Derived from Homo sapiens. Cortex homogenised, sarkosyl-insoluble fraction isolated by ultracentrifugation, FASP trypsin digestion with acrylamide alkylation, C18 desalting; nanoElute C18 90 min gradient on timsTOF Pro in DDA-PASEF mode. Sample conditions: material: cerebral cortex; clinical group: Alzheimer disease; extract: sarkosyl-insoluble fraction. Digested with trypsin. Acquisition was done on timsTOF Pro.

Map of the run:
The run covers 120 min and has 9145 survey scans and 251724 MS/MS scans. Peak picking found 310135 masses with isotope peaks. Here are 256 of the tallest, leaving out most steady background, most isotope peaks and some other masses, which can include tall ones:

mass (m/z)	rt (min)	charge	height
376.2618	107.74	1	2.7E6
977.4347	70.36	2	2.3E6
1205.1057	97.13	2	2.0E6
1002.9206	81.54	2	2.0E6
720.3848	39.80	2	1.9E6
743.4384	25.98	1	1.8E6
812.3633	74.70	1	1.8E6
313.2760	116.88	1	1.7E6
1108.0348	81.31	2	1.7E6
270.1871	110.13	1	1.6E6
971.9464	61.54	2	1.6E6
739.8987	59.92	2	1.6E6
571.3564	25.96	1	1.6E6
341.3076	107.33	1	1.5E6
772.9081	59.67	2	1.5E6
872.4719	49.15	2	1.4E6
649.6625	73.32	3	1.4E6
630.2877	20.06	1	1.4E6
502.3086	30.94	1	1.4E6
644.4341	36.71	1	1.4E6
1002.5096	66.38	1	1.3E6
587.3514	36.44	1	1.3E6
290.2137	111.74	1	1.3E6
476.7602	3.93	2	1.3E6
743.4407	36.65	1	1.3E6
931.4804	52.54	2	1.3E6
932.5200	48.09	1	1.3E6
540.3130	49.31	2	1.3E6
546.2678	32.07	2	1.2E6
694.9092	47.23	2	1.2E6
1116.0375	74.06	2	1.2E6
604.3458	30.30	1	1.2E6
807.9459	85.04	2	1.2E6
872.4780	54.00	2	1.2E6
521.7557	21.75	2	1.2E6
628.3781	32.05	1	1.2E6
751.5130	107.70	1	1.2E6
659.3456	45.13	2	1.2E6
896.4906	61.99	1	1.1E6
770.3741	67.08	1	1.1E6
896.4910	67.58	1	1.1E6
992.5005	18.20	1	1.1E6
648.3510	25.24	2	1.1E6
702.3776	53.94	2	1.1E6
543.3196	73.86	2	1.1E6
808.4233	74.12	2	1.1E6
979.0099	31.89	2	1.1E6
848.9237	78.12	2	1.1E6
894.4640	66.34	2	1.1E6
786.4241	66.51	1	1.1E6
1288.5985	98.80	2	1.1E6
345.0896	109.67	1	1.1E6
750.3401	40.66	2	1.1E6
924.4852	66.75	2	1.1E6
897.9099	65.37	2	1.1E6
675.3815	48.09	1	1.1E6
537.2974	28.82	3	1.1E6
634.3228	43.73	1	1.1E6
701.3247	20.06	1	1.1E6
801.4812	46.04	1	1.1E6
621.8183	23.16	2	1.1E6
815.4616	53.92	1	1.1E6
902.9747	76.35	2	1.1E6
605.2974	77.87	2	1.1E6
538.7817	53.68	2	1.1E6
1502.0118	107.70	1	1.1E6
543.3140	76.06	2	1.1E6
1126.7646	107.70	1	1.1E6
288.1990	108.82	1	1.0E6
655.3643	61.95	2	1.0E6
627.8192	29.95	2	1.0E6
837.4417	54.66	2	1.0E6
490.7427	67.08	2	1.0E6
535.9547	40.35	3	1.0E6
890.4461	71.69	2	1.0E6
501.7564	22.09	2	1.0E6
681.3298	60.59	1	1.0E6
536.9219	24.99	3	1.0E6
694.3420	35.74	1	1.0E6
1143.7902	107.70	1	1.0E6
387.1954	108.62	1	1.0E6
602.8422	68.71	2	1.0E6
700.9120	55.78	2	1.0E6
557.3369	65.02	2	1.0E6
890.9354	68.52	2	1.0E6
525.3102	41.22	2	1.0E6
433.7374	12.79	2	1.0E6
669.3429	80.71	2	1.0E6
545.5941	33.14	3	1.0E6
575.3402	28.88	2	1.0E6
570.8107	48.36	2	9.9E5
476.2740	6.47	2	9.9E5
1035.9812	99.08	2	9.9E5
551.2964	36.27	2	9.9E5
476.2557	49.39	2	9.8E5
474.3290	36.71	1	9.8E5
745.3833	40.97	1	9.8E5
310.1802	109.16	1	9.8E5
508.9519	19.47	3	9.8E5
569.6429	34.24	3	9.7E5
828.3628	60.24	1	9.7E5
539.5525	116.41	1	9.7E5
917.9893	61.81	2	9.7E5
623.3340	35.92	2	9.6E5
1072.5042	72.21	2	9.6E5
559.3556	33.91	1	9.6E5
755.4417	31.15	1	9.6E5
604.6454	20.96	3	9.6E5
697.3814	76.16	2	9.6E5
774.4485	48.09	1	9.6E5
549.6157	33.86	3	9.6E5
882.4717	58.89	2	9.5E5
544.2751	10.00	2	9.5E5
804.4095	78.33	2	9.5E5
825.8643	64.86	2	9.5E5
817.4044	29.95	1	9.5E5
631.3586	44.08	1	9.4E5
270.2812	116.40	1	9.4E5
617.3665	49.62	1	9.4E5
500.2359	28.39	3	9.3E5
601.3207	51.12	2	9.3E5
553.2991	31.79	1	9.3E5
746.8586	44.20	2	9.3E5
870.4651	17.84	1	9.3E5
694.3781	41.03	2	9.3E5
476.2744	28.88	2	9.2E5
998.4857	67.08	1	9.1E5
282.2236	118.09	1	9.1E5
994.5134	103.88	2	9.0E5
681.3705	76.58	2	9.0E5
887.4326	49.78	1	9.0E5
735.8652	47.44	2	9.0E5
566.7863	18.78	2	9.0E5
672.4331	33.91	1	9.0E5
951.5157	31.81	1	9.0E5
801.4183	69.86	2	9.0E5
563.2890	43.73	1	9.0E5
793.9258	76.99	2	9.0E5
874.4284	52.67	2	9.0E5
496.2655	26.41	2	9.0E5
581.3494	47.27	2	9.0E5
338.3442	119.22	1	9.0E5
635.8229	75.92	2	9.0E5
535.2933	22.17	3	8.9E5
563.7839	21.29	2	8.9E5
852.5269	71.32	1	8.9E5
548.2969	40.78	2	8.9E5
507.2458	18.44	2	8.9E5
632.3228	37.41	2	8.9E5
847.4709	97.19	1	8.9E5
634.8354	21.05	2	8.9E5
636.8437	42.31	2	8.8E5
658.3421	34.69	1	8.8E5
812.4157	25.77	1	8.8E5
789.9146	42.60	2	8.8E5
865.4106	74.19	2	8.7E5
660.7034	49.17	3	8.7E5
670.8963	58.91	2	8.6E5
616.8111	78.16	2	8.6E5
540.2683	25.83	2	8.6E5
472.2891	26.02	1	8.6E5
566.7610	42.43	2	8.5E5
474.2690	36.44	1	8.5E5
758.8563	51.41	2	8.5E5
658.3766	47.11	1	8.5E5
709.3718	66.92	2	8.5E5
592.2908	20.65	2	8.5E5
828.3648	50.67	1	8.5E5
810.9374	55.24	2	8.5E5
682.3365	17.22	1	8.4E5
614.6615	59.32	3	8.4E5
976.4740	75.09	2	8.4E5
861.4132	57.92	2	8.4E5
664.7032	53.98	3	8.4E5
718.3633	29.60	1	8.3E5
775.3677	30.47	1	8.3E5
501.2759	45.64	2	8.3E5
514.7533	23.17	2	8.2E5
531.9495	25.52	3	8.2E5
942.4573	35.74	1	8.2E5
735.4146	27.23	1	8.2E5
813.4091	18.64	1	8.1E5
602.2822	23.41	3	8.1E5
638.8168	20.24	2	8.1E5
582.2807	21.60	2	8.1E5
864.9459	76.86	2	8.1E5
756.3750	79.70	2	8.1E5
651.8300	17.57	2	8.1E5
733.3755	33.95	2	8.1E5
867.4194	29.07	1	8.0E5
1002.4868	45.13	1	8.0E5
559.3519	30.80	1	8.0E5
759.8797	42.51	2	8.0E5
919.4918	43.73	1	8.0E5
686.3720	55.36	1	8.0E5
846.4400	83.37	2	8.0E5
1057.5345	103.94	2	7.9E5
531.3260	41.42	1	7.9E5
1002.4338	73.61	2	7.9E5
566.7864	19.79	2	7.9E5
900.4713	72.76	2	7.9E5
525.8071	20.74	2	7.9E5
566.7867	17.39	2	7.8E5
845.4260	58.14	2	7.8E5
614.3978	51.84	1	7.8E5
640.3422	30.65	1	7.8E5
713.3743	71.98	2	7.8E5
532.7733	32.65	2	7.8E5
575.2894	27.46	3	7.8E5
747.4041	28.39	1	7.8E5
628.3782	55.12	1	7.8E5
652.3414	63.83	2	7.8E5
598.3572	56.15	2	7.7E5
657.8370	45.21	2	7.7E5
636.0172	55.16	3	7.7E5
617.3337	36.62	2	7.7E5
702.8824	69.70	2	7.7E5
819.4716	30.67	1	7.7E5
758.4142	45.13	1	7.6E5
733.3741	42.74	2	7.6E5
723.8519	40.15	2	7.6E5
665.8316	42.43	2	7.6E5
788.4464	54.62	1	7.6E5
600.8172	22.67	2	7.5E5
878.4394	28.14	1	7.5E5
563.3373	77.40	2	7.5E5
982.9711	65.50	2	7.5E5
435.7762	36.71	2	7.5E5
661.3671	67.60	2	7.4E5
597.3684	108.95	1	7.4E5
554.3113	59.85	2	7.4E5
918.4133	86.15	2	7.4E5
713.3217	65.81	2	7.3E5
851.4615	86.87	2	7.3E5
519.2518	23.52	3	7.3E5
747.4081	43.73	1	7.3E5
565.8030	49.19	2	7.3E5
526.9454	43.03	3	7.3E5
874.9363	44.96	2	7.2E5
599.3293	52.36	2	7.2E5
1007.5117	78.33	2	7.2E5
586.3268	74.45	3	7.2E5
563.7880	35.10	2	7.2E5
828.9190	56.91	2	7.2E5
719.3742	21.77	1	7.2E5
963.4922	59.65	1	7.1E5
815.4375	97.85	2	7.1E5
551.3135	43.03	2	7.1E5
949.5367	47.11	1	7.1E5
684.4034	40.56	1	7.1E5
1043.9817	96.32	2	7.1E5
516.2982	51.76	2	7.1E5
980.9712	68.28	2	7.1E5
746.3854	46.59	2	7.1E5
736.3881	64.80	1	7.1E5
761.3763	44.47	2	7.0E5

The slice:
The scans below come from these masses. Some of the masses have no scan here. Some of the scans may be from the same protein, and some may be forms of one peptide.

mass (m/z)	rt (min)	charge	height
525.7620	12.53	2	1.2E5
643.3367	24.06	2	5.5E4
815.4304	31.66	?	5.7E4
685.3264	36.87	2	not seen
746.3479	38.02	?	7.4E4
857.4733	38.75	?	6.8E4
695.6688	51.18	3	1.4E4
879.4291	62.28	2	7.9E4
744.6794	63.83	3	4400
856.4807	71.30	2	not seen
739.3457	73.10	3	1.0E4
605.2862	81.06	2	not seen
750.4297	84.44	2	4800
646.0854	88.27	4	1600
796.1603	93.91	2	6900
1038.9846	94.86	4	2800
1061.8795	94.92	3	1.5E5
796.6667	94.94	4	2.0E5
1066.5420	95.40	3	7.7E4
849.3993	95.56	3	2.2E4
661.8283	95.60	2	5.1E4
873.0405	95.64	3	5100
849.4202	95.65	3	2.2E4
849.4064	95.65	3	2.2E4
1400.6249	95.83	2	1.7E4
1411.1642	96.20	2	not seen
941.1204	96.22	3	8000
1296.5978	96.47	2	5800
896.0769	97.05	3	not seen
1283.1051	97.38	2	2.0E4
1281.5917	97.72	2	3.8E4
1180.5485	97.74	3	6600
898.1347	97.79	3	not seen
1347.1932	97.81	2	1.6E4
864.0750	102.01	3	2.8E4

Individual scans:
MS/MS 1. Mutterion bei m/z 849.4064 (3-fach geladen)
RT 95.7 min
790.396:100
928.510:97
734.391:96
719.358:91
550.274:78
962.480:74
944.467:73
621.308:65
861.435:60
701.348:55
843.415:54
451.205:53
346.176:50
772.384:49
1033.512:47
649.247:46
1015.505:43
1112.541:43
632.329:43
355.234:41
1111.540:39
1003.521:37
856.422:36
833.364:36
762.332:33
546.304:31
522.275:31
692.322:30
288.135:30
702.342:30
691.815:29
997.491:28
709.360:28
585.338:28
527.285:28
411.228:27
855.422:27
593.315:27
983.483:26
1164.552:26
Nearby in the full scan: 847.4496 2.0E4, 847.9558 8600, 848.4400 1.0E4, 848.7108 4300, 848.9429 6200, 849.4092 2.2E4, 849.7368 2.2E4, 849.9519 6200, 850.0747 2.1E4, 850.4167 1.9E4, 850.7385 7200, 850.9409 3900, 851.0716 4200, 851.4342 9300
Putative peptide: LC(pam)YVALDFEQEMATAASSSS(-h2o)LEK
Probability correct: 30%
Other possibilities: LC(pam)YVALDFEQEMATAASSS(-h2o)SLEK (25%); LC(pam)YVALDFEQEMATAASSSSLE(-h2o)K (20%); LC(pam)YVALDFEQEMATAASS(-h2o)SSLEK (15%)
Too few site-determining ions to place the modification firmly.
Peak identities for the first candidate:
790.396,y8
734.391,b6
719.358,y7
550.274,b4
962.480,y10
944.467,y10-H2O
621.308,b5
861.435,y9
701.348,y7-H2O
843.415,y9-H2O
451.205,b3
772.384,y8-H2O
1033.512,y11
1015.505,y11-H2O
632.329,y6
522.275,a4
288.135,b2
702.342,y7-NH3
527.285,y5-H2O
593.315,a5
1164.552,y12

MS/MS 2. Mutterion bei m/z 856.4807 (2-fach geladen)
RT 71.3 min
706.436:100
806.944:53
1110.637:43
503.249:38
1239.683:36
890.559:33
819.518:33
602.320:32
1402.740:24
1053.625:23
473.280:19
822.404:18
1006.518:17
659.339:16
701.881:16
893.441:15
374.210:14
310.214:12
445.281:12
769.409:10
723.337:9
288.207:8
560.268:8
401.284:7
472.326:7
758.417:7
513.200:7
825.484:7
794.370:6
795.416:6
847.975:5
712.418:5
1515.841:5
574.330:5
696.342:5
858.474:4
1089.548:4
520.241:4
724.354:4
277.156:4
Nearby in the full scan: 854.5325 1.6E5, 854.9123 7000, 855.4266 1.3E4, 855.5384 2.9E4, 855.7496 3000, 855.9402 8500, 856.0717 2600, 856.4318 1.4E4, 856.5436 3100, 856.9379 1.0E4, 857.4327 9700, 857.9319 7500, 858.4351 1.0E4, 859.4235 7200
Putative peptide: VPIYEGYALPHAILR
Probability correct: 99%
Other possibilities: -
Peak identities:
706.436,y6
806.944,y14 2+
1110.637,y10
503.249,int. PIYE
1239.683,y11
890.559,y8
819.518,y7
602.320,b5
1402.740,y12
1053.625,y9
473.280,b4
822.404,b7
1006.518,b9
659.339,b6
701.881,y12 2+
893.441,b8
374.210,int. PIY
310.214,b3
445.281,a4
769.409,b14 2+
723.337,int. PIYEGY
288.207,y2
560.268,int. PIYEG
401.284,y3
472.326,y4
758.417,y13 2+
513.200,int. YEGY
847.975,precursor-NH3 2+
1515.841,y13
277.156,int. IY

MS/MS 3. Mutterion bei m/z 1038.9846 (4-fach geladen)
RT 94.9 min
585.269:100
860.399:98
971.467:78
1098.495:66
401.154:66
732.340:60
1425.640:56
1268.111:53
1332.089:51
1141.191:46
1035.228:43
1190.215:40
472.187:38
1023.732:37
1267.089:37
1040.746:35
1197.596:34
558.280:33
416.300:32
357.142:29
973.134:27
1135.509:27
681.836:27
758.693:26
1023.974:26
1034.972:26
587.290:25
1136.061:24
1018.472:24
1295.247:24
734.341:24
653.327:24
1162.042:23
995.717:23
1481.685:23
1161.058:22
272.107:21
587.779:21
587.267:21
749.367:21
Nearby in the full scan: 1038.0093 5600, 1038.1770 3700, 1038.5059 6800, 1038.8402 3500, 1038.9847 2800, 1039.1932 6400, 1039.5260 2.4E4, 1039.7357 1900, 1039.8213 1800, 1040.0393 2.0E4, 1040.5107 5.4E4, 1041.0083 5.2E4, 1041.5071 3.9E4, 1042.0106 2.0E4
Putative peptide: C(pam)PEALFQPSFLGMESC(pam)GIHETTFNSIM(ox)KC(triox)DVDIRK
Probability correct: 25%
Other possibilities: C(pam)PEALFQPSFLGM(ox)ESC(pam)GIHETTFNSIMKC(triox)DVDIRK (5%)
Too few site-determining ions to place the modification firmly.
Peak identities for the first candidate:
585.269,b5
860.399,b7
1098.495,y28 3+
401.154,b3
732.340,b6
1141.191,y29 3+
1190.215,y30 3+
472.187,b4
416.300,y3
1481.685,y25 2+
272.107,b2

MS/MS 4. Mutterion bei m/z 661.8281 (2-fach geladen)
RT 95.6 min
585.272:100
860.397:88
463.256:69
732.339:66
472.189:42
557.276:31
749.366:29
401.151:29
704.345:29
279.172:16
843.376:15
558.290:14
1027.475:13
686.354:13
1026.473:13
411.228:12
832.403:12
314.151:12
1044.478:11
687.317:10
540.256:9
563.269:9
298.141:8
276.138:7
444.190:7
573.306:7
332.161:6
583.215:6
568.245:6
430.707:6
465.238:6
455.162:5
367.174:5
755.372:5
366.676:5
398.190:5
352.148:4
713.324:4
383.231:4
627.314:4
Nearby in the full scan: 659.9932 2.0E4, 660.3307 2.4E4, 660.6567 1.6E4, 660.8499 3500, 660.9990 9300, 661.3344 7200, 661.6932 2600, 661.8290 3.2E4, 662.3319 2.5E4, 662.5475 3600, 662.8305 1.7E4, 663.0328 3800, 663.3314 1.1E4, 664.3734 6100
Putative peptide: C(pam)PEAIFQPSFL
Probability correct: 50%
Other possibilities: C(pam)PEALFQPSFL (50%)
Mass alone cannot separate the I and L versions.
Peak identities for the first candidate:
585.272,b5
860.397,b7
463.256,y4
732.339,b6
472.189,b4
557.276,a5
401.151,b3
704.345,a6
279.172,y2
843.376,b7-NH3
558.290,int. PEAIF
1027.475,b9-NH3
686.354,int. PEAIFQ
1026.473,b9-H2O
411.228,int. PEAI
832.403,a7
314.151,int. PSF-H2O
1044.478,b9
298.141,int. PEA
444.190,a4
573.306,y5-H2O
332.161,int. PSF

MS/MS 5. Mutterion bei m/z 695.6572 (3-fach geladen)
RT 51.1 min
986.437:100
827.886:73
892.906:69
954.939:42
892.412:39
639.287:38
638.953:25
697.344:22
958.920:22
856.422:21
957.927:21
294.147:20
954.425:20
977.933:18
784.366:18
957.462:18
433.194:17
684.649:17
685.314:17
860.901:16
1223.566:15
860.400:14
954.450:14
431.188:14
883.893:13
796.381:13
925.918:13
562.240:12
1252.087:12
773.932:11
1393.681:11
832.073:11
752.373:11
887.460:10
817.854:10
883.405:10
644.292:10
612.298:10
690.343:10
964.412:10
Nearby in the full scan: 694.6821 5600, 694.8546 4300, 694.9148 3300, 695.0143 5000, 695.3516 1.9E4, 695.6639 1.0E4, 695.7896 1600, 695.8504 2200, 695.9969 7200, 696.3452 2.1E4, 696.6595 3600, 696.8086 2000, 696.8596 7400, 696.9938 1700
Putative peptide: LGMESC(pam)GIHETTFNSIM(ox)K
Probability correct: 99%
Other possibilities: -
Peak identities:
986.437,y17 2+
827.886,y14 2+
892.906,y15 2+ isotope
892.412,y15 2+
639.287,y16 3+ isotope
638.953,y16 3+
697.344,y12 2+
856.422,y7
957.927,y16 2+
294.147,y2
977.933,y17-NH3 2+
784.366,y13 2+
957.462,y8
860.901,y15-CH4SO 2+ isotope
1223.566,y10
860.400,y15-CH4SO 2+
431.188,b4
883.893,y15-NH3 2+
1393.681,y12
752.373,y13-CH4SO 2+
883.405,y15-H2O 2+
612.298,y10 2+

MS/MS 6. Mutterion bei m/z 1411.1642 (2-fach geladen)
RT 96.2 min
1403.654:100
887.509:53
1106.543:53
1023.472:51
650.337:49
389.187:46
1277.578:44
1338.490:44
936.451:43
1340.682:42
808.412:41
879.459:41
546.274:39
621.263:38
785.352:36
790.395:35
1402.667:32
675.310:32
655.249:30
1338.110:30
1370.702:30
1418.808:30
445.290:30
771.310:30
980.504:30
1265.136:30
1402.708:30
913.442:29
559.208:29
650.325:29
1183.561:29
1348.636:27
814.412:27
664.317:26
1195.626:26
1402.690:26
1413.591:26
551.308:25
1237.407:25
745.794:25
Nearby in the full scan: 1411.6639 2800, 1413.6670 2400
Putative peptide: EKLC(pam)YVALDFEQEMATAASSSSLEK
Probability correct: 90%
Other possibilities: -
Peak identities:
1106.543,b9
650.337,y6
808.412,y8
879.459,y9
546.274,y5-NH3
790.395,b6-NH3
1402.667,precursor-NH3 2+
1338.110,b24 2+
980.504,y10

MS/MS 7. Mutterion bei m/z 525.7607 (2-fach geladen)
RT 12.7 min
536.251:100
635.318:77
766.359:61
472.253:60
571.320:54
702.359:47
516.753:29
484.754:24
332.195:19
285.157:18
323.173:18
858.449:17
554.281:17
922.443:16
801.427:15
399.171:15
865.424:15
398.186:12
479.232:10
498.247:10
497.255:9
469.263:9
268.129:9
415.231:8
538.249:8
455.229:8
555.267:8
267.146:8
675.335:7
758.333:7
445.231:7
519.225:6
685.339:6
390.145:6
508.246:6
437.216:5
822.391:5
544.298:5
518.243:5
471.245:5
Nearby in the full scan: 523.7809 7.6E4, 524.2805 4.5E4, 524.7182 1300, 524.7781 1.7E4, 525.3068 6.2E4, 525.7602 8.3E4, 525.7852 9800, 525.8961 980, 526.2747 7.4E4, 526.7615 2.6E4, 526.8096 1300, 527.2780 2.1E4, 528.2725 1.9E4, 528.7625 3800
Putative peptide: QGVMVGM(ox)GQK
Probability correct: 99%
Other possibilities: -
Peak identities:
536.251,y5
635.318,y6
766.359,y7
472.253,y5-CH4SO
571.320,y6-CH4SO
702.359,y7-CH4SO
516.753,precursor-H2O 2+
332.195,y3
285.157,b3
858.449,y9-CH4SO
554.281,b6-H2O
922.443,y9
801.427,y8-CH4SO
399.171,b4-NH3
865.424,y8
398.186,b4-H2O
479.232,y4
498.247,b5-NH3
497.255,b5-H2O
268.129,b3-NH3
415.231,y4-CH4SO
555.267,b6-NH3
267.146,b3-H2O
758.333,b8-H2O
519.225,y5-NH3
390.145,int. GM(ox)GQ

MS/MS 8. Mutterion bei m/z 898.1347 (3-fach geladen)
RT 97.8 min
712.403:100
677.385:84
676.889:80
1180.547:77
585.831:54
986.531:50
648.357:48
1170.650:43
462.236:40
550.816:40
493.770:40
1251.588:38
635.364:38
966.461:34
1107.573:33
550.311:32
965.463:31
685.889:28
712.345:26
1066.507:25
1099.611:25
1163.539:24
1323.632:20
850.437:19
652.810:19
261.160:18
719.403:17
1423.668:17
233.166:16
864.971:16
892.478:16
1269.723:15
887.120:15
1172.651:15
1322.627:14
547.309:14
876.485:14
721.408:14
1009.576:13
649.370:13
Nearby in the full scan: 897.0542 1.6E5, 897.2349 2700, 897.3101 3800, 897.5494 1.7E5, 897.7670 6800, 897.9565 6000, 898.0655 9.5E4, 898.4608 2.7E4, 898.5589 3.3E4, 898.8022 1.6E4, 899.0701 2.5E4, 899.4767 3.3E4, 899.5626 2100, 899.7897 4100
Putative peptide: FISNPNSIILAVTAANTDMATSEALK
Probability correct: 99%
Other possibilities: -
Peak identities:
1180.547,y11
986.531,b9
648.357,y6
1170.650,b11
462.236,b4
1251.588,y12
966.461,y9 isotope
1107.573,y22-NH3 2+
965.463,y9
712.345,y14 2+
1066.507,y10
1099.611,b10
1323.632,y13 isotope
850.437,y8
652.810,y13-H2O 2+
261.160,b2
1423.668,y14
233.166,a2
1269.723,b12
1322.627,y13
547.309,y5

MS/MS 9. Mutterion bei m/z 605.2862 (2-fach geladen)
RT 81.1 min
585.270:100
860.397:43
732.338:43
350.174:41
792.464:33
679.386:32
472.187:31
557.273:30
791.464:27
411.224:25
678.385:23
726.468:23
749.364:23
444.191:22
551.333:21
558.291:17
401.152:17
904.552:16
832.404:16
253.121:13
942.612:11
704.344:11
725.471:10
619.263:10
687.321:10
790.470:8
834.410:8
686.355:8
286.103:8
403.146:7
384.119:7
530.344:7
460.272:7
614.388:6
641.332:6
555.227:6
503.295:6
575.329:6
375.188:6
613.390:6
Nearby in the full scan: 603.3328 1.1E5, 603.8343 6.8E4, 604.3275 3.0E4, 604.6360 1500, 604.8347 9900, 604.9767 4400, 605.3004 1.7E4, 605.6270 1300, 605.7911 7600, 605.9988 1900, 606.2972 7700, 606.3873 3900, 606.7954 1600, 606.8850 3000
Putative peptide: C(pam)PEAIFQPSF
Probability correct: 50%
Other possibilities: C(pam)PEALFQPSF (50%)
Mass alone cannot separate the I and L versions.
Peak identities for the first candidate:
585.270,b5
860.397,b7
732.338,b6
350.174,y3
472.187,b4
557.273,a5
411.224,int. PEAI
444.191,a4
558.291,int. PEAIF
401.152,b3
832.404,a7
253.121,y2
704.344,a6
686.355,int. PEAIFQ

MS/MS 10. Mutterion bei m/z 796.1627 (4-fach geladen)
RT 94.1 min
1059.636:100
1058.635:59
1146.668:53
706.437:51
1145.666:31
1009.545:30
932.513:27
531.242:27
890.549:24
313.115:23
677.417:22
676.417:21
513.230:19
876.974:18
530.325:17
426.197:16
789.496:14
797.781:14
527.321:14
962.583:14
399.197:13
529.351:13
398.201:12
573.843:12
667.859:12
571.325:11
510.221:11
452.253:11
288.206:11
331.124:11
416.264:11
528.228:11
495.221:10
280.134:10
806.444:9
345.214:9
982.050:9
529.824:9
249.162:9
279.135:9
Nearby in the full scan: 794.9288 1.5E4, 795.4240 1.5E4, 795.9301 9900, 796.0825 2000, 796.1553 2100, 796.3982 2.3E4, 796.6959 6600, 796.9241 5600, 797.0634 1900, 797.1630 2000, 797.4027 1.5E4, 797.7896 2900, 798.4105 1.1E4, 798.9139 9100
Putative peptide: unassigned

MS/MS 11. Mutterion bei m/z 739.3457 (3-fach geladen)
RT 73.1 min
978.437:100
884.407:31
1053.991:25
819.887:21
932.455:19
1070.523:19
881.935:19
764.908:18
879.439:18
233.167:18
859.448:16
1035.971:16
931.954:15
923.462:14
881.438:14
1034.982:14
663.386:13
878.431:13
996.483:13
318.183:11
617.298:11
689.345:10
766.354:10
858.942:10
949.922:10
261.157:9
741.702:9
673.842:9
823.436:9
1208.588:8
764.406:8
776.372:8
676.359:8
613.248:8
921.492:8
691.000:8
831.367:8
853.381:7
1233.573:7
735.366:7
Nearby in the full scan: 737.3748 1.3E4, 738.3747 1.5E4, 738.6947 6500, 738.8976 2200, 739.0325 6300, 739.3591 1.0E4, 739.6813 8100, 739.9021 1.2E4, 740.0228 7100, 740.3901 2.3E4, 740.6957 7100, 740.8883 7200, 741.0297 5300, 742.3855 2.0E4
Putative peptide: FLGMESC(pam)GIHETTFNSIMK
Probability correct: 90%
Other possibilities: -
Peak identities:
978.437,y17 2+
884.407,y15 2+
819.887,y14 2+
1070.523,y9
233.167,a2
923.462,y8-H2O
1034.982,y18 2+
318.183,b3
689.345,y12 2+
949.922,y16 2+
261.157,b2
776.372,y13 2+

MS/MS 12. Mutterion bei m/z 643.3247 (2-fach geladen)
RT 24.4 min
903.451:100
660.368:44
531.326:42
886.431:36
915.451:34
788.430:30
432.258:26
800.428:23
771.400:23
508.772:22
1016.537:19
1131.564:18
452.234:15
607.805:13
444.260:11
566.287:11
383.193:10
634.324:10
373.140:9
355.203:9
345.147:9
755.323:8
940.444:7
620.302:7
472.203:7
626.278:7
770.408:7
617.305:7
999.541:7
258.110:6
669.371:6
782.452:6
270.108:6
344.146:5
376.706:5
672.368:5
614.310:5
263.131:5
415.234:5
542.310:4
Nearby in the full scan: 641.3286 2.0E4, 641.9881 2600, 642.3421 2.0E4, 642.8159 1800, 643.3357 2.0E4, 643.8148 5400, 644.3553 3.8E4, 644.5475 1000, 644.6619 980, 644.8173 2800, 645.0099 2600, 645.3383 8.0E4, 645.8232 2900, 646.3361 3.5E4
Putative peptide: AT(-h2o)DLDQEVKER
Probability correct: 90%
Other possibilities: -
Peak identities:
903.451,y7
660.368,y5
531.326,y4
886.431,y7-NH3
788.430,y6
432.258,y3
771.400,y6-NH3
508.772,y8 2+
1016.537,y8
1131.564,y9
452.234,y7 2+
607.805,y10 2+
566.287,y9 2+
383.193,b4
634.324,precursor-H2O 2+
755.323,b7
472.203,int. DLDQ
626.278,b6
258.110,int. QE
270.108,b3
344.146,int. DLD
415.234,y3-NH3

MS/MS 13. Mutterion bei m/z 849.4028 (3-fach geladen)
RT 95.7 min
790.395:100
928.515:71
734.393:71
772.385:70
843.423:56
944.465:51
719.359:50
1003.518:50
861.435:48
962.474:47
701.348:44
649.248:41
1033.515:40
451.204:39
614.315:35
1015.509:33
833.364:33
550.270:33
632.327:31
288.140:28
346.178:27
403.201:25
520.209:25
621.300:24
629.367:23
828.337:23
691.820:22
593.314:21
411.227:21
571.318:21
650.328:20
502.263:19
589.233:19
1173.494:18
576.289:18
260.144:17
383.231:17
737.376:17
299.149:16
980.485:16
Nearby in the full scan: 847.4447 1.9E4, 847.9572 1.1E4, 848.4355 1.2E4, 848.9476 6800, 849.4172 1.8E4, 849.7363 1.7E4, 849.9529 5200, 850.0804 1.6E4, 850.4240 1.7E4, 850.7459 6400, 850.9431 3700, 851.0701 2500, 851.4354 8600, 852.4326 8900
Putative peptide: none found

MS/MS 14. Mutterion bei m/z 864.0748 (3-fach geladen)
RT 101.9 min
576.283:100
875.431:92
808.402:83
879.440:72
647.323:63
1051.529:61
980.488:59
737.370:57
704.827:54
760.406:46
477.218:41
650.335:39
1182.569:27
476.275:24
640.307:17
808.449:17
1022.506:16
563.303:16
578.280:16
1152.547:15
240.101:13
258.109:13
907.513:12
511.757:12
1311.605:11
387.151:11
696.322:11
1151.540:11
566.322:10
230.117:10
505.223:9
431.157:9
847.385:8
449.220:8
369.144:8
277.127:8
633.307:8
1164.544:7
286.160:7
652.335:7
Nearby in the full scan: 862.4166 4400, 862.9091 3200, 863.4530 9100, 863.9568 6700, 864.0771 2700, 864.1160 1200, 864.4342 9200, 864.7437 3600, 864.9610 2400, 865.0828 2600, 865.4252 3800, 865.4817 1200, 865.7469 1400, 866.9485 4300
Compared with scan 6, the neutral mass is about 231.11 Da lighter. Shared peaks include scan 6's y6, y8, y9 and y10. Moved by the same mass: that scan's b9 to 875.431 (b7 here).
Putative peptide: (+26)-LC(pam)YVALDFEQEMATAASSSSLEK
Probability correct: 90%
Other possibilities: -
Peak identities:
576.283,b4
875.431,b7
808.402,y8
879.440,y9
647.323,b5
1051.529,y11
980.488,y10
737.370,y7
760.406,b6
477.218,b3
650.335,y6
1182.569,y12
476.275,y4
1022.506,b8
563.303,y5
1152.547,b9 isotope
258.109,int. EQ
1311.605,y13
387.151,int. EQE
1151.540,b9
449.220,a3
633.307,y6-NH3
1164.544,y12-H2O
286.160,a2

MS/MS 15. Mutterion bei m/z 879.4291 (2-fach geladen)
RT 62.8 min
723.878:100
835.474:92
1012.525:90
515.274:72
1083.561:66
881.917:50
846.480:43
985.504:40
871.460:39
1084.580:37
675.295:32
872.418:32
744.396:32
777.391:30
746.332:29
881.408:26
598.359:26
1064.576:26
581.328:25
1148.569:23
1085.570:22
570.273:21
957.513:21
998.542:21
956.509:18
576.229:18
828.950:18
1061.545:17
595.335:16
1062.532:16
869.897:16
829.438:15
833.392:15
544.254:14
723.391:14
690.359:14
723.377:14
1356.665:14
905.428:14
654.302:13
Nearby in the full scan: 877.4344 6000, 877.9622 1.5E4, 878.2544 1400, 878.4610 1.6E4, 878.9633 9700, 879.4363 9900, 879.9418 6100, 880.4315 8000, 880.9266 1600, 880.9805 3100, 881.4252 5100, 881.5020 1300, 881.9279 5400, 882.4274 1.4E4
Putative peptide: AAMQC(pam)VAPSIAEPGWR
Probability correct: 90%
Other possibilities: -
Peak identities:
1012.525,y9
515.274,y4
1083.561,y10
675.295,b6
746.332,b7
576.229,b5
1356.665,y12

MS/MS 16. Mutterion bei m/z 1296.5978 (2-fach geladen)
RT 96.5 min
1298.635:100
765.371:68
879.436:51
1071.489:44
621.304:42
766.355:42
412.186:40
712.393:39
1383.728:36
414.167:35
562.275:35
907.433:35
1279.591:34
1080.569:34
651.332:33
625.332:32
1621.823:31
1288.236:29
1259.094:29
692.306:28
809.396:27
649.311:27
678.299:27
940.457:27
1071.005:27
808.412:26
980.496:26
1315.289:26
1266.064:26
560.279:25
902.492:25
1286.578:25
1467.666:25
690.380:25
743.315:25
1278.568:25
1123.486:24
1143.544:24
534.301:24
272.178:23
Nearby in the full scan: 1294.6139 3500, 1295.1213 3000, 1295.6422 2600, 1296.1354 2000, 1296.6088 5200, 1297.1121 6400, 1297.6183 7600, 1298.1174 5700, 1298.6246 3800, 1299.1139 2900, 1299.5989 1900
Putative peptide: LC(pam)YVALDFEQEMATAASSSSLEK(fo)
Probability correct: 30%
Other possibilities: -
Peak identities:
765.371,y7
1071.489,y20 2+
621.304,b5
907.433,y9
1467.666,y14

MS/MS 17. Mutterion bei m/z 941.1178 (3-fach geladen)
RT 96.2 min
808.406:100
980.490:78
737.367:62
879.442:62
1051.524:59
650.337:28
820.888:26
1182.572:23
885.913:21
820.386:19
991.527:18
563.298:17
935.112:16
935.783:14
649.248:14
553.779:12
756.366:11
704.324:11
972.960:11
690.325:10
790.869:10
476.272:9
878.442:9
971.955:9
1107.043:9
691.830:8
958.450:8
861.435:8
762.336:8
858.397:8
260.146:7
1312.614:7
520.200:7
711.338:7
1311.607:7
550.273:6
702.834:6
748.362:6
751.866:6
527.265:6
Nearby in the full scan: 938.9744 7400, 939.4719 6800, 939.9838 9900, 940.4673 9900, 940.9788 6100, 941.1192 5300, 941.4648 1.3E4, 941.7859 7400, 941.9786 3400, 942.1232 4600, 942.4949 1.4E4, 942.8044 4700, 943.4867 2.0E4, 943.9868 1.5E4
The same neutral mass as scan 6, at another charge and at about the same time. The peaks in common include scan 6's y6, y8, y9 and y10.
Putative peptide: EKLC(pam)YVALDFEQEMATAASSSSLEK
Probability correct: 99%
Other possibilities: -
Peak identities:
808.406,y8
980.490,y10
737.367,y7
879.442,y9
1051.524,y11
650.337,y6
820.888,b13 2+ isotope
1182.572,y12
885.913,b14 2+
820.386,b13 2+
991.527,b8
563.298,y5
935.112,precursor-H2O 3+
553.779,b9 2+
690.325,b5-H2O
476.272,y4
878.442,b7
971.955,b16 2+
691.830,b11 2+
858.397,y16 2+
1312.614,y13 isotope
520.200,int. DFEQ
711.338,y14-H2O 2+
1311.607,y13
550.273,int. LC(pam)YV
527.265,b4-H2O

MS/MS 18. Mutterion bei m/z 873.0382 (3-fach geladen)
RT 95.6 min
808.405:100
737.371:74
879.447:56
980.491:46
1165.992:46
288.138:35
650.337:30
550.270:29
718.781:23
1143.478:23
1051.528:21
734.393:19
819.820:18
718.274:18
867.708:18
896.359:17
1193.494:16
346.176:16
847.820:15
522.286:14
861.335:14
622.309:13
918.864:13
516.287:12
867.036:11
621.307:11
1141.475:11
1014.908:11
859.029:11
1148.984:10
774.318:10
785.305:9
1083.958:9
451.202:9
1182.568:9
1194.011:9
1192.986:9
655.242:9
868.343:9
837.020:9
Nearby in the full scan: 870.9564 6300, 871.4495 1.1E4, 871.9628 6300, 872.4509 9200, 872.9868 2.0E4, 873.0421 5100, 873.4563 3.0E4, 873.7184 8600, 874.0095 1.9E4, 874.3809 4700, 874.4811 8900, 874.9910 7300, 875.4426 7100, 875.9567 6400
Against scan 14, this peptide measures about 26.89 Da heavier. Recurring here: scan 14's y6, y7, y8, y9, y10, y11 and y12.
Putative peptide: LC(pam)YVALDFEQEMATAASSSSLEK with an iron(III) ion in place of three protons (+52.911 Da); the site is not settled
Probability correct: 90%
Other possibilities: -
Peak identities:
808.405,y8
737.371,y7
879.447,y9
980.491,y10
288.138,b2
650.337,y6
550.270,b4
1051.528,y11
734.393,b6
867.036,precursor-H2O 3+
621.307,b5
1083.958,y20 2+
451.202,b3
1182.568,y12

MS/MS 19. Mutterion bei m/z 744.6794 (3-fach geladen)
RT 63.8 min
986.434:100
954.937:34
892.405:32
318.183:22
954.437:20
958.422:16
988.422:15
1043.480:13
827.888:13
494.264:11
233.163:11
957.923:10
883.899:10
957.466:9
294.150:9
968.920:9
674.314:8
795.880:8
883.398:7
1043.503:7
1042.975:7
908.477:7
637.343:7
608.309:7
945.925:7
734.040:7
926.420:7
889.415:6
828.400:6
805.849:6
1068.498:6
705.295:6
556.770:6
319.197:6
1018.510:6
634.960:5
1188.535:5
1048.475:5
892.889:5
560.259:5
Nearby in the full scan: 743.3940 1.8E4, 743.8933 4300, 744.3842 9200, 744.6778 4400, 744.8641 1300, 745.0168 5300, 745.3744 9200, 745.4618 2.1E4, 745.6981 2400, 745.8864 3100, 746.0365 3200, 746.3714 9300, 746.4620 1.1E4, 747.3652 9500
Against scan 11, the neutral mass is about 16.00 Da heavier. Recurring here: that scan's b3. Shifted by that mass, divided by the ion's charge: that scan's y14 2+ to 827.888, y15 2+ to 892.405, y16 2+ to 957.923, y17 2+ to 986.434, y18 2+ to 1042.975.
Putative peptide: FLGMESC(pam)GIHETTFNSIM(ox)K
Probability correct: 99%
Other possibilities: -
Peak identities:
986.434,y17 2+
954.937,y17-CH4SO 2+ isotope
892.405,y15 2+
318.183,b3
954.437,y17-CH4SO 2+
958.422,y16 2+ isotope
1043.480,y18 2+ isotope
827.888,y14 2+
494.264,y4
233.163,a2
957.923,y16 2+
883.899,y15-NH3 2+
957.466,y8
294.150,y2
795.880,y14-CH4SO 2+
883.398,y15-H2O 2+
1042.975,y18 2+
608.309,y5
1068.498,y9-H2O
560.259,b5-H2O

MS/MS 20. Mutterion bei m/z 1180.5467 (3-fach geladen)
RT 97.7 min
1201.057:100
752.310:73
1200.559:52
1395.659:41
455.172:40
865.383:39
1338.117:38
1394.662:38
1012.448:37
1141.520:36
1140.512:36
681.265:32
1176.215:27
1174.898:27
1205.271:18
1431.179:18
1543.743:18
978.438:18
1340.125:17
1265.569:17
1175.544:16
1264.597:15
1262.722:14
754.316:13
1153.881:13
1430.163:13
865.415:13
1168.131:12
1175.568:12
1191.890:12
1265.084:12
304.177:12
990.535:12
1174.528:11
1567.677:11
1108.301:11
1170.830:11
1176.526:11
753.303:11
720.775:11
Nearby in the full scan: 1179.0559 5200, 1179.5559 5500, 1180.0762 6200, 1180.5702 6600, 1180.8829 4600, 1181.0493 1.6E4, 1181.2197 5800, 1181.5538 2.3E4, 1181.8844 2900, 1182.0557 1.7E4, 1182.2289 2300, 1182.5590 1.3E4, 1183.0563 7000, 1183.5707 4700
Putative peptide: FRC(triox)PEALFQPSFLGMESC(pam)GIHETTFNSIMK
Probability correct: 40%
Other possibilities: -
Peak identities:
1201.057,y21 2+ isotope
752.310,b6
1200.559,y21 2+
455.172,b3
865.383,b7
1338.117,y23 2+
1394.662,y24 2+
1012.448,b8
1141.520,b9 isotope
1140.512,b9
681.265,b5
978.438,y17 2+
1264.597,y22 2+
1430.163,y25 2+
304.177,b2
1174.528,precursor-H2O 3+

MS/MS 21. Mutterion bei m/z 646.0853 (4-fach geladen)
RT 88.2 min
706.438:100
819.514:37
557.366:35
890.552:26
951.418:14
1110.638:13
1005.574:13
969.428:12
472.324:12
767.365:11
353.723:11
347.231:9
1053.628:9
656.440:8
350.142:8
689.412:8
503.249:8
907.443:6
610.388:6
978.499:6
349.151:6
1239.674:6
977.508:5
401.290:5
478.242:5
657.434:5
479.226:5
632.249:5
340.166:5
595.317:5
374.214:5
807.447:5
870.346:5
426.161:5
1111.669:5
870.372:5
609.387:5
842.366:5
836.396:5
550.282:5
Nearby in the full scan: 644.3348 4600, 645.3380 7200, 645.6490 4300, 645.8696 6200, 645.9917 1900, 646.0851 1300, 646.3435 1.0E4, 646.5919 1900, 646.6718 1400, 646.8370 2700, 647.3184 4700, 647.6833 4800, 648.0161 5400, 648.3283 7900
Relative to scan 2, this peptide measures about 869.37 Da heavier. Recurring here: scan 2's y3, y4, y6, y7, y8, y9, y10 and y11.
Putative peptide: DSGDGVTHTVPIYEGYALPHAILR
Probability correct: 99%
Other possibilities: -
Peak identities:
706.438,y6
819.514,y7
890.552,y8
951.418,b10-H2O
1110.638,y10
969.428,b10
472.324,y4
353.723,y6 2+
1053.628,y9
689.412,y6-NH3
503.249,int. PIYE
1239.674,y11
401.290,y3
632.249,b7
870.346,b9
609.387,y5
842.366,a9

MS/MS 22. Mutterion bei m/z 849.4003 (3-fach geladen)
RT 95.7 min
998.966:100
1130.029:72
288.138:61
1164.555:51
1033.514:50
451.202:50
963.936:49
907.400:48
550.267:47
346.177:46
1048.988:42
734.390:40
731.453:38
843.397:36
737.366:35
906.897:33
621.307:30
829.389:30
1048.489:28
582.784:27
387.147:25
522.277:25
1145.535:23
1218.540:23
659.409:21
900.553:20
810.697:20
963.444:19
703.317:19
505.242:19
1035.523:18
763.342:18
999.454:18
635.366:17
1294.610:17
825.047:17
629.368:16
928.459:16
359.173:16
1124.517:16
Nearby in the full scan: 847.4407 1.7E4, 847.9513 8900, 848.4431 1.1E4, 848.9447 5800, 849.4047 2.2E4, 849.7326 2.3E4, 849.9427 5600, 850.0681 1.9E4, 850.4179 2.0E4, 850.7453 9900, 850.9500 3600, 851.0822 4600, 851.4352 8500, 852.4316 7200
Putative peptide: LC(pam)YVALDFEQEMAT(-h2o)AASSSSLEK
Probability correct: 35%
Other possibilities: -
Peak identities:
998.966,y19 2+
1130.029,y21 2+
288.138,b2
1164.555,y12
1033.514,y11
451.202,b3
907.400,y17 2+ isotope
550.267,b4
1048.988,y20 2+ isotope
734.390,b6
843.397,precursor-H2O 3+
737.366,y7
906.897,y17 2+
621.307,b5
1048.489,y20 2+
582.784,y12 2+
522.277,a4
963.444,y18 2+

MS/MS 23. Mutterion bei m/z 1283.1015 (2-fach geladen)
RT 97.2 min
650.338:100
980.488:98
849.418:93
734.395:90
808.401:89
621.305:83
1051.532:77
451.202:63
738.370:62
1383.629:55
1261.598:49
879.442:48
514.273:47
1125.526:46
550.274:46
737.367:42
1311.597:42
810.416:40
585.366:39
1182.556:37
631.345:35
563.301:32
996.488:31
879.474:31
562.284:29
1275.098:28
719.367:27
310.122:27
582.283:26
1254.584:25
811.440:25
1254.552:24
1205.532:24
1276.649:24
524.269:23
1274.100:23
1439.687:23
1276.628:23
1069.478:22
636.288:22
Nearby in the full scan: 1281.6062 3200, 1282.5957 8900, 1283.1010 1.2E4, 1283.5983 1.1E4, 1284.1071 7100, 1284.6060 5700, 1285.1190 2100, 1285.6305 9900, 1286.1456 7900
Putative peptide: LC(pam)YVALDFEQEMATAASSSSLEK at M+1
Probability correct: 90%
Other possibilities: -
Peak identities:
650.338,y6
980.488,y10
849.418,b7
734.395,b6
808.401,y8
621.305,b5
1051.532,y11
451.202,b3
738.370,y7 isotope
879.442,y9
1125.526,b9
550.274,b4
737.367,y7
1311.597,y13
1182.556,y12
563.301,y5
996.488,b8
719.367,y7-H2O
1274.100,precursor-NH3 2+
1439.687,y14

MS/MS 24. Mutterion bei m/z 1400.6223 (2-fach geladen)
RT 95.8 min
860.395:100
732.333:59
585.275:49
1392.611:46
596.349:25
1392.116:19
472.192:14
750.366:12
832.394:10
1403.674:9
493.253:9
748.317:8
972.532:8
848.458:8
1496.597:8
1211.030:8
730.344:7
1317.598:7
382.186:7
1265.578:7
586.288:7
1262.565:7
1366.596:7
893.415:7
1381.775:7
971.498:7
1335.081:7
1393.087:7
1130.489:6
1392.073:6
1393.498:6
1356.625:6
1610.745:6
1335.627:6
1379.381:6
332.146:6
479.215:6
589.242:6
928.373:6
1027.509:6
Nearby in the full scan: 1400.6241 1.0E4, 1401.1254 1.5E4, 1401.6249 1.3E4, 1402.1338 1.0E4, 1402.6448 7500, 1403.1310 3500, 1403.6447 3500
Putative peptide: C(pam)PEALFQPSFLGMESC(pam)GIHETTFN
Probability correct: 85%
Other possibilities: -
Peak identities:
860.395,b7
732.333,b6
585.275,b5
1392.611,precursor-NH3 2+ isotope
1392.116,precursor-NH3 2+
472.192,b4
832.394,a7
748.317,y6
1496.597,y13
332.146,int. ETT

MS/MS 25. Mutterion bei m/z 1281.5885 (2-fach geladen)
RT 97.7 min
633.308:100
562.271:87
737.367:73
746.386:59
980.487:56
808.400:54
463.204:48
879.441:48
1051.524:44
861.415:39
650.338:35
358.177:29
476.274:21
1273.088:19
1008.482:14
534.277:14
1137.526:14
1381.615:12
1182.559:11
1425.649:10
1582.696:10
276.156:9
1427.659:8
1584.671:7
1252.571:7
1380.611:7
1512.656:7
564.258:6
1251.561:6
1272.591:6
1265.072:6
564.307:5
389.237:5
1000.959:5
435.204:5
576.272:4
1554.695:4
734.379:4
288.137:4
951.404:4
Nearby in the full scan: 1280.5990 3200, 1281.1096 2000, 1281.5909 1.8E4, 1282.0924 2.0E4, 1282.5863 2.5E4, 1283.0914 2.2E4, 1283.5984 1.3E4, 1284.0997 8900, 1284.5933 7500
Putative peptide: LC(pam)YVALD(-h2o)FEQEM(ox)ATAASSSSLEK
Probability correct: 35%
Other possibilities: LC(pam)YVALDFEQE(-h2o)M(ox)ATAASSSSLEK (25%); LC(pam)YVALDFE(-h2o)QEM(ox)ATAASSSSLEK (25%)
Too few site-determining ions to place the modification firmly.
Peak identities for the first candidate:
633.308,y6-NH3
737.367,y7
980.487,y10
808.400,y8
879.441,y9
1051.524,y11
861.415,y9-H2O
650.338,y6
358.177,int. LD(-h2o)F
476.274,y4
1273.088,precursor-NH3 2+
1582.696,b13
276.156,y2
1272.591,precursor-H2O 2+
389.237,y3
1554.695,a13
734.379,b6
288.137,b2

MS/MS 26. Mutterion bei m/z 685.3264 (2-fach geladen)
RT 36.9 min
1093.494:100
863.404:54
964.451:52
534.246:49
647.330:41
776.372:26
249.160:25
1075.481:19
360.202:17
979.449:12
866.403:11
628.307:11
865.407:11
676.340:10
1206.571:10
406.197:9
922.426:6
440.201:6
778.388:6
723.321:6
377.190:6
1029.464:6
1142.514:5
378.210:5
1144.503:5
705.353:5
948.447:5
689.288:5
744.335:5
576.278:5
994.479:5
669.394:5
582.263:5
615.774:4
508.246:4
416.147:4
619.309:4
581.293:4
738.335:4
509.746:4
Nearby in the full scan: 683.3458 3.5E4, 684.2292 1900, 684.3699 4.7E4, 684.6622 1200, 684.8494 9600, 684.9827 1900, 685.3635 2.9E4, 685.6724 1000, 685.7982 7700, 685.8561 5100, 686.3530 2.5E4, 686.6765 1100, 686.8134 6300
Putative peptide: YIETSELC(pam)GGAR
Probability correct: 99%
Other possibilities: -
Peak identities:
1093.494,y10
863.404,y8
964.451,y9
534.246,y5
647.330,y6
776.372,y7
249.160,a2
1075.481,y10-H2O
360.202,y4
1206.571,y11
406.197,b3
723.321,b6

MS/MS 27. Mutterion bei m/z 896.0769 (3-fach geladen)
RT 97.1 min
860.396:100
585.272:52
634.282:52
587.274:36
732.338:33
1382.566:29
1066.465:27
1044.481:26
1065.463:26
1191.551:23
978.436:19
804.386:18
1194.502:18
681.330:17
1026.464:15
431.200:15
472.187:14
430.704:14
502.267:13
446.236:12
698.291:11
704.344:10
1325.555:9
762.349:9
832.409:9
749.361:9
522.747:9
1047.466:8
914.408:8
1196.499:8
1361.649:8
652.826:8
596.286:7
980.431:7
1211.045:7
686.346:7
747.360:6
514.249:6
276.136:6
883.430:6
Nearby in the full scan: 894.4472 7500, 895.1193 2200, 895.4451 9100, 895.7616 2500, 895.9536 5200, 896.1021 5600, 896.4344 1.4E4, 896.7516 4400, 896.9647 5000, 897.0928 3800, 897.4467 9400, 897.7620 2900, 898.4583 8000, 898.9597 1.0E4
Compared with scan 24, the neutral mass is about 114.02 Da lighter. Shared peaks include that scan's b4, b5, b6 and b7. Moved by the same mass: that scan's y6 to 634.282 (y5 here), y13 to 1382.566 (y12 here).
Putative peptide: C(pam)PEALFQPSFLGMESC(pam)GIHETTF
Probability correct: 98%
Other possibilities: -
Peak identities:
860.396,b7
585.272,b5
634.282,y5
732.338,b6
1382.566,y12
1066.465,y9 isotope
1044.481,b9
1065.463,y9
1191.551,b10
978.436,y8
804.386,y7
1194.502,y10
1026.464,b9-H2O
472.187,b4
502.267,int. PSFLG
704.344,a6
1325.555,y11
1047.466,y9-H2O
1361.649,b12
686.346,int. PEALFQ
747.360,y6
276.136,int. FQ

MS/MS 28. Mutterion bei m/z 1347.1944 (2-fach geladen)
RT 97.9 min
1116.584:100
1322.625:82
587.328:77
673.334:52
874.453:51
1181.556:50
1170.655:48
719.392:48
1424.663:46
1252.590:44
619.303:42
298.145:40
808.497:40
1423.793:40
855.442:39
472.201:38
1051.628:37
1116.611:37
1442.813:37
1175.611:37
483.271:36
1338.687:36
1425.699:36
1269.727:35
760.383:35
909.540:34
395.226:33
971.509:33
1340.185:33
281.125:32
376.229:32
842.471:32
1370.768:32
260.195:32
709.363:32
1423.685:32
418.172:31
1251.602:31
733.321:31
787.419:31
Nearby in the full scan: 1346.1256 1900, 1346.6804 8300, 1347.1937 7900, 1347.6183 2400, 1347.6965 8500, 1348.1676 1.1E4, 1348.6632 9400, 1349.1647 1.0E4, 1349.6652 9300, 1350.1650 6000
Compared with scan 8, the neutral mass is about 0.99 Da heavier. Recurring here: that scan's b11 and b12. Moved by the same mass: that scan's y11 to 1181.556, y12 to 1252.590, y14 to 1424.663.
Putative peptide: FISNPNSIILAVTAAN(deam)TDMATSEALK
Probability correct: 60%
Other possibilities: FISNPNSIILAVTAANTDMATSEALK at M+1 (10%)
A deamidated peptide is hard to tell from a heavier isotope of the unmodified one.
Peak identities for the first candidate:
1116.584,y22 2+
673.334,b6
1181.556,y11
1170.655,b11
719.392,y7
1424.663,y14
1252.590,y12
1423.793,b14-H2O
855.442,b8-H2O
1338.687,precursor-NH3 2+
1269.727,b12
1370.768,b13
260.195,y2

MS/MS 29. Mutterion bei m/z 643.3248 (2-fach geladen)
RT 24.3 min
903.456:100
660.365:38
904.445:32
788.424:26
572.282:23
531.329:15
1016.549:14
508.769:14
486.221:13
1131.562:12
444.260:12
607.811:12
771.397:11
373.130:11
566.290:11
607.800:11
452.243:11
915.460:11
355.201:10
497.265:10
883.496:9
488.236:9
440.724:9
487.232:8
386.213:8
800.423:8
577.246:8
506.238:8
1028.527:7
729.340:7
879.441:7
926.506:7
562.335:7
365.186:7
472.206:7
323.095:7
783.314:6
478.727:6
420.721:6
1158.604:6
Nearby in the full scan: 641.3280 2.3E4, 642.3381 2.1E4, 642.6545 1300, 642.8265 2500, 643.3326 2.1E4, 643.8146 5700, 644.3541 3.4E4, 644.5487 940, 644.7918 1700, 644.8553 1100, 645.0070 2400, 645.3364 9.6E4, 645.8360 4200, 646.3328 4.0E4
Same precursor as scan 12 and at about the same time. The peaks in common include scan 12's y5, y6, y7, y8, y8 2+, y9, y9 2+ and y10 2+.
Putative peptide: AT(-h2o)DLDQEVKER
Probability correct: 90%
Other possibilities: -
Peak identities:
903.456,y7
660.365,y5
788.424,y6
531.329,y4
1016.549,y8
508.769,y8 2+
486.221,int. LDQE
1131.562,y9
771.397,y6-NH3
566.290,y9 2+
607.800,y10 2+
365.186,b4-H2O
472.206,int. DLDQ

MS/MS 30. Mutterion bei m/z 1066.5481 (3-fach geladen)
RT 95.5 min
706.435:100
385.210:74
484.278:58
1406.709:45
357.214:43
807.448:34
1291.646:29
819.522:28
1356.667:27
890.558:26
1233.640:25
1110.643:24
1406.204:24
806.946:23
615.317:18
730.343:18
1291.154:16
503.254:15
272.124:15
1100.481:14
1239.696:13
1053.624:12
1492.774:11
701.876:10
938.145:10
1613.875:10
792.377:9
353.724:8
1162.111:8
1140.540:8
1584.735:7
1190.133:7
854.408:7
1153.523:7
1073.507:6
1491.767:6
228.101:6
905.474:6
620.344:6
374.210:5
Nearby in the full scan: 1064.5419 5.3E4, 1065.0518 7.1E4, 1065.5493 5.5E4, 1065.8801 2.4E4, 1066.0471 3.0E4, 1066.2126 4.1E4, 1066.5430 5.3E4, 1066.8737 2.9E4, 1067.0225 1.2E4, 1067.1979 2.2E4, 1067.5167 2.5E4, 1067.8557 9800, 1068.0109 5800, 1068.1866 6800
Putative peptide: not identified

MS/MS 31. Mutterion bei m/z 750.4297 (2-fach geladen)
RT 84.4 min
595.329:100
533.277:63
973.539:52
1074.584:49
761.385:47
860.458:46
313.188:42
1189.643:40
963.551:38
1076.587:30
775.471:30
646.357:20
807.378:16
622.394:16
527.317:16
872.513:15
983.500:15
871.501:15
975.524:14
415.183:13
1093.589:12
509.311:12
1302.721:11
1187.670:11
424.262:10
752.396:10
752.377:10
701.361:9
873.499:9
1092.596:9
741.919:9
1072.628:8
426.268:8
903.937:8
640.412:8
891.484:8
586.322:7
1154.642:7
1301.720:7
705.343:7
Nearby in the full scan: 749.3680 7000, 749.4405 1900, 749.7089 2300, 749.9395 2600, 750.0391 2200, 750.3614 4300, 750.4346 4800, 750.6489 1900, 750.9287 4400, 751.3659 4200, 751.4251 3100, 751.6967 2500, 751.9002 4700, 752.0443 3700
Putative peptide: VVNLTLVDLPGMTK
Probability correct: 99%
Other possibilities: -
Peak identities:
533.277,y5
973.539,y9
1074.584,y10
761.385,y7
860.458,y8
313.188,b3
646.357,y6
622.394,b6-H2O
527.317,b5
509.311,b5-H2O
1302.721,y12 isotope
1187.670,y11
741.919,precursor-NH3 2+
426.268,b4
640.412,b6
1301.720,y12

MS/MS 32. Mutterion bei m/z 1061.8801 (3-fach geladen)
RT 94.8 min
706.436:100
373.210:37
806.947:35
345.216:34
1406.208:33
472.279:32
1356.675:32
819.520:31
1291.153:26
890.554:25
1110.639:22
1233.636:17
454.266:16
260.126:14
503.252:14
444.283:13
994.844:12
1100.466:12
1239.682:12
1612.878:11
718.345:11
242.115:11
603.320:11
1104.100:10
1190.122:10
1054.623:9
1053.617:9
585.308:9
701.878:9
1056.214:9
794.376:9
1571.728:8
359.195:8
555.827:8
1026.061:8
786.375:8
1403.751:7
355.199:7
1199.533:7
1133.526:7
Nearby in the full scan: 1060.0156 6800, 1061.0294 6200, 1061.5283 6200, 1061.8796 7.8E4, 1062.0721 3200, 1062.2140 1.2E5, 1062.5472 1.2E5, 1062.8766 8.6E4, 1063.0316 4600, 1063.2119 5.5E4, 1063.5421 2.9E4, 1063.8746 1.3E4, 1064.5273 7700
Compared with scan 21, this peptide measures about 602.31 Da heavier. Shared peaks include that scan's y6, y7, y8, y9, y10 and y11. Moved by the same mass: that scan's b10 to 1571.728 (b16 here).
Putative peptide: TTGIVMDSGDGVTHTVPIYEGYALPHAILR
Probability correct: 99%
Other possibilities: -
Peak identities:
706.436,y6
373.210,b4
806.947,y14 2+
345.216,a4
1406.208,y26 2+
472.279,b5
1356.675,b26 2+
819.520,y7
1291.153,y24 2+
890.554,y8
1110.639,y10
1233.636,y23 2+
454.266,b5-H2O
260.126,b3
503.252,int. PIYE
444.283,a5
1239.682,y11
1612.878,y14
718.345,b7
242.115,b3-H2O
603.320,b6
1104.100,y20 2+
1190.122,y22 2+
1054.623,y9 isotope
1053.617,y9
585.308,b6-H2O
701.878,y12 2+
1056.214,precursor-NH3 3+
1571.728,b16
555.827,y10 2+
1026.061,y18 2+
786.375,b16 2+
355.199,b4-H2O
1133.526,b12

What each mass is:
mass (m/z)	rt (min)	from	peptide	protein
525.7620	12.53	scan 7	QGVMVGM(ox)GQK	ACTG1 (or a close relative)
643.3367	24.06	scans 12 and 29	AT(-h2o)DLDQEVKER	CAND2
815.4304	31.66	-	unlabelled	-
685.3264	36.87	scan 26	YIETSELC(pam)GGAR	DNM1L
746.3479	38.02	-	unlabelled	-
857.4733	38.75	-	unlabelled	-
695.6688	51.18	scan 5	LGMESC(pam)GIHETTFNSIM(ox)K	ACTG1 (or a close relative)
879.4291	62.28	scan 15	AAMQC(pam)VAPSIAEPGWR	TRAPPC9
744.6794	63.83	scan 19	FLGMESC(pam)GIHETTFNSIM(ox)K	ACTG1 (or a close relative)
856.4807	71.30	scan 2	VPIYEGYALPHAILR	ACTG1 (or a close relative)
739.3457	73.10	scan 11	FLGMESC(pam)GIHETTFNSIMK	ACTG1 (or a close relative)
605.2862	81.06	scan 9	C(pam)PEAIFQPSF (I or L uncertain)	ACTG1 (or a close relative)
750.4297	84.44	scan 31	VVNLTLVDLPGMTK	DNM1L
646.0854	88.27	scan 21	DSGDGVTHTVPIYEGYALPHAILR	ACTG1 (or a close relative)
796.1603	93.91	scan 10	unlabelled	-
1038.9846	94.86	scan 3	C(pam)PEALFQPSFLGMESC(pam)GIHETTFNSIM(ox)KC(triox)DVDIRK (only a guess)	ACTG1 (or a close relative), if the peptide is right
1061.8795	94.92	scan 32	TTGIVMDSGDGVTHTVPIYEGYALPHAILR	ACTG1 (or a close relative)
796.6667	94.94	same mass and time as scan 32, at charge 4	TTGIVMDSGDGVTHTVPIYEGYALPHAILR	ACTG1 (or a close relative)
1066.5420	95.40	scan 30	unlabelled	-
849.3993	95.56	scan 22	LC(pam)YVALDFEQEMAT(-h2o)AASSSSLEK (only a guess)	ACTG1 (or a close relative), if the peptide is right
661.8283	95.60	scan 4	C(pam)PEAIFQPSFL (I or L uncertain)	ACTG1 (or a close relative)
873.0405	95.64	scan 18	LC(pam)YVALDFEQEMATAASSSSLEK plus an iron(III) ion in place of three protons (+52.911 Da), site not determined	ACTG1 (or a close relative)
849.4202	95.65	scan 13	unlabelled	-
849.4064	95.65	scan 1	LC(pam)YVALDFEQEMATAASSSS(-h2o)LEK (site uncertain)	ACTG1 (or a close relative)
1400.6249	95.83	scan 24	C(pam)PEALFQPSFLGMESC(pam)GIHETTFN	ACTG1 (or a close relative)
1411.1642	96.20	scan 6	EKLC(pam)YVALDFEQEMATAASSSSLEK	ACTG1 (or a close relative)
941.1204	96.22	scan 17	EKLC(pam)YVALDFEQEMATAASSSSLEK	ACTG1 (or a close relative)
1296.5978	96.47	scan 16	LC(pam)YVALDFEQEMATAASSSSLEK(fo) (only a guess)	ACTG1 (or a close relative), if the peptide is right
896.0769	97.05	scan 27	C(pam)PEALFQPSFLGMESC(pam)GIHETTF	ACTG1 (or a close relative)
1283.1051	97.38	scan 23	LC(pam)YVALDFEQEMATAASSSSLEK at M+1	ACTG1 (or a close relative)
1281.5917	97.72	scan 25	LC(pam)YVALD(-h2o)FEQEM(ox)ATAASSSSLEK (site uncertain)	ACTG1 (or a close relative)
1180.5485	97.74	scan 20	FRC(triox)PEALFQPSFLGMESC(pam)GIHETTFNSIMK (only a guess)	ACTG1 (or a close relative), if the peptide is right
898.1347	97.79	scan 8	FISNPNSIILAVTAANTDMATSEALK	DNM1L
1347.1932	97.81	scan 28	FISNPNSIILAVTAAN(deam)TDMATSEALK (uncertain)	DNM1L, if the peptide is right
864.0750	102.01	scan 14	(+26)-LC(pam)YVALDFEQEMATAASSSSLEK	ACTG1 (or a close relative)

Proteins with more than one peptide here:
- Scans 1, 2, 4, 5, 6, 7, 9, 11, 14, 17, 18, 19, 21, 23, 24, 25, 27 and 32: 12 peptides of Actin, cytoplasmic 2 (ACTG1, P63261). These scans cover residues 41-50, 148-177, 214-238 and 257-284 of its 375 residues. Each could also come from a close relative. Scans 3, 16, 20 and 22 may belong here too.
- Scans 8, 26 and 31: 3 peptides of Dynamin-1-like protein (DNM1L, O00429). These scans cover residues 139-152, 173-198 and 354-365 of its 736 residues. Scan 28 may belong here too.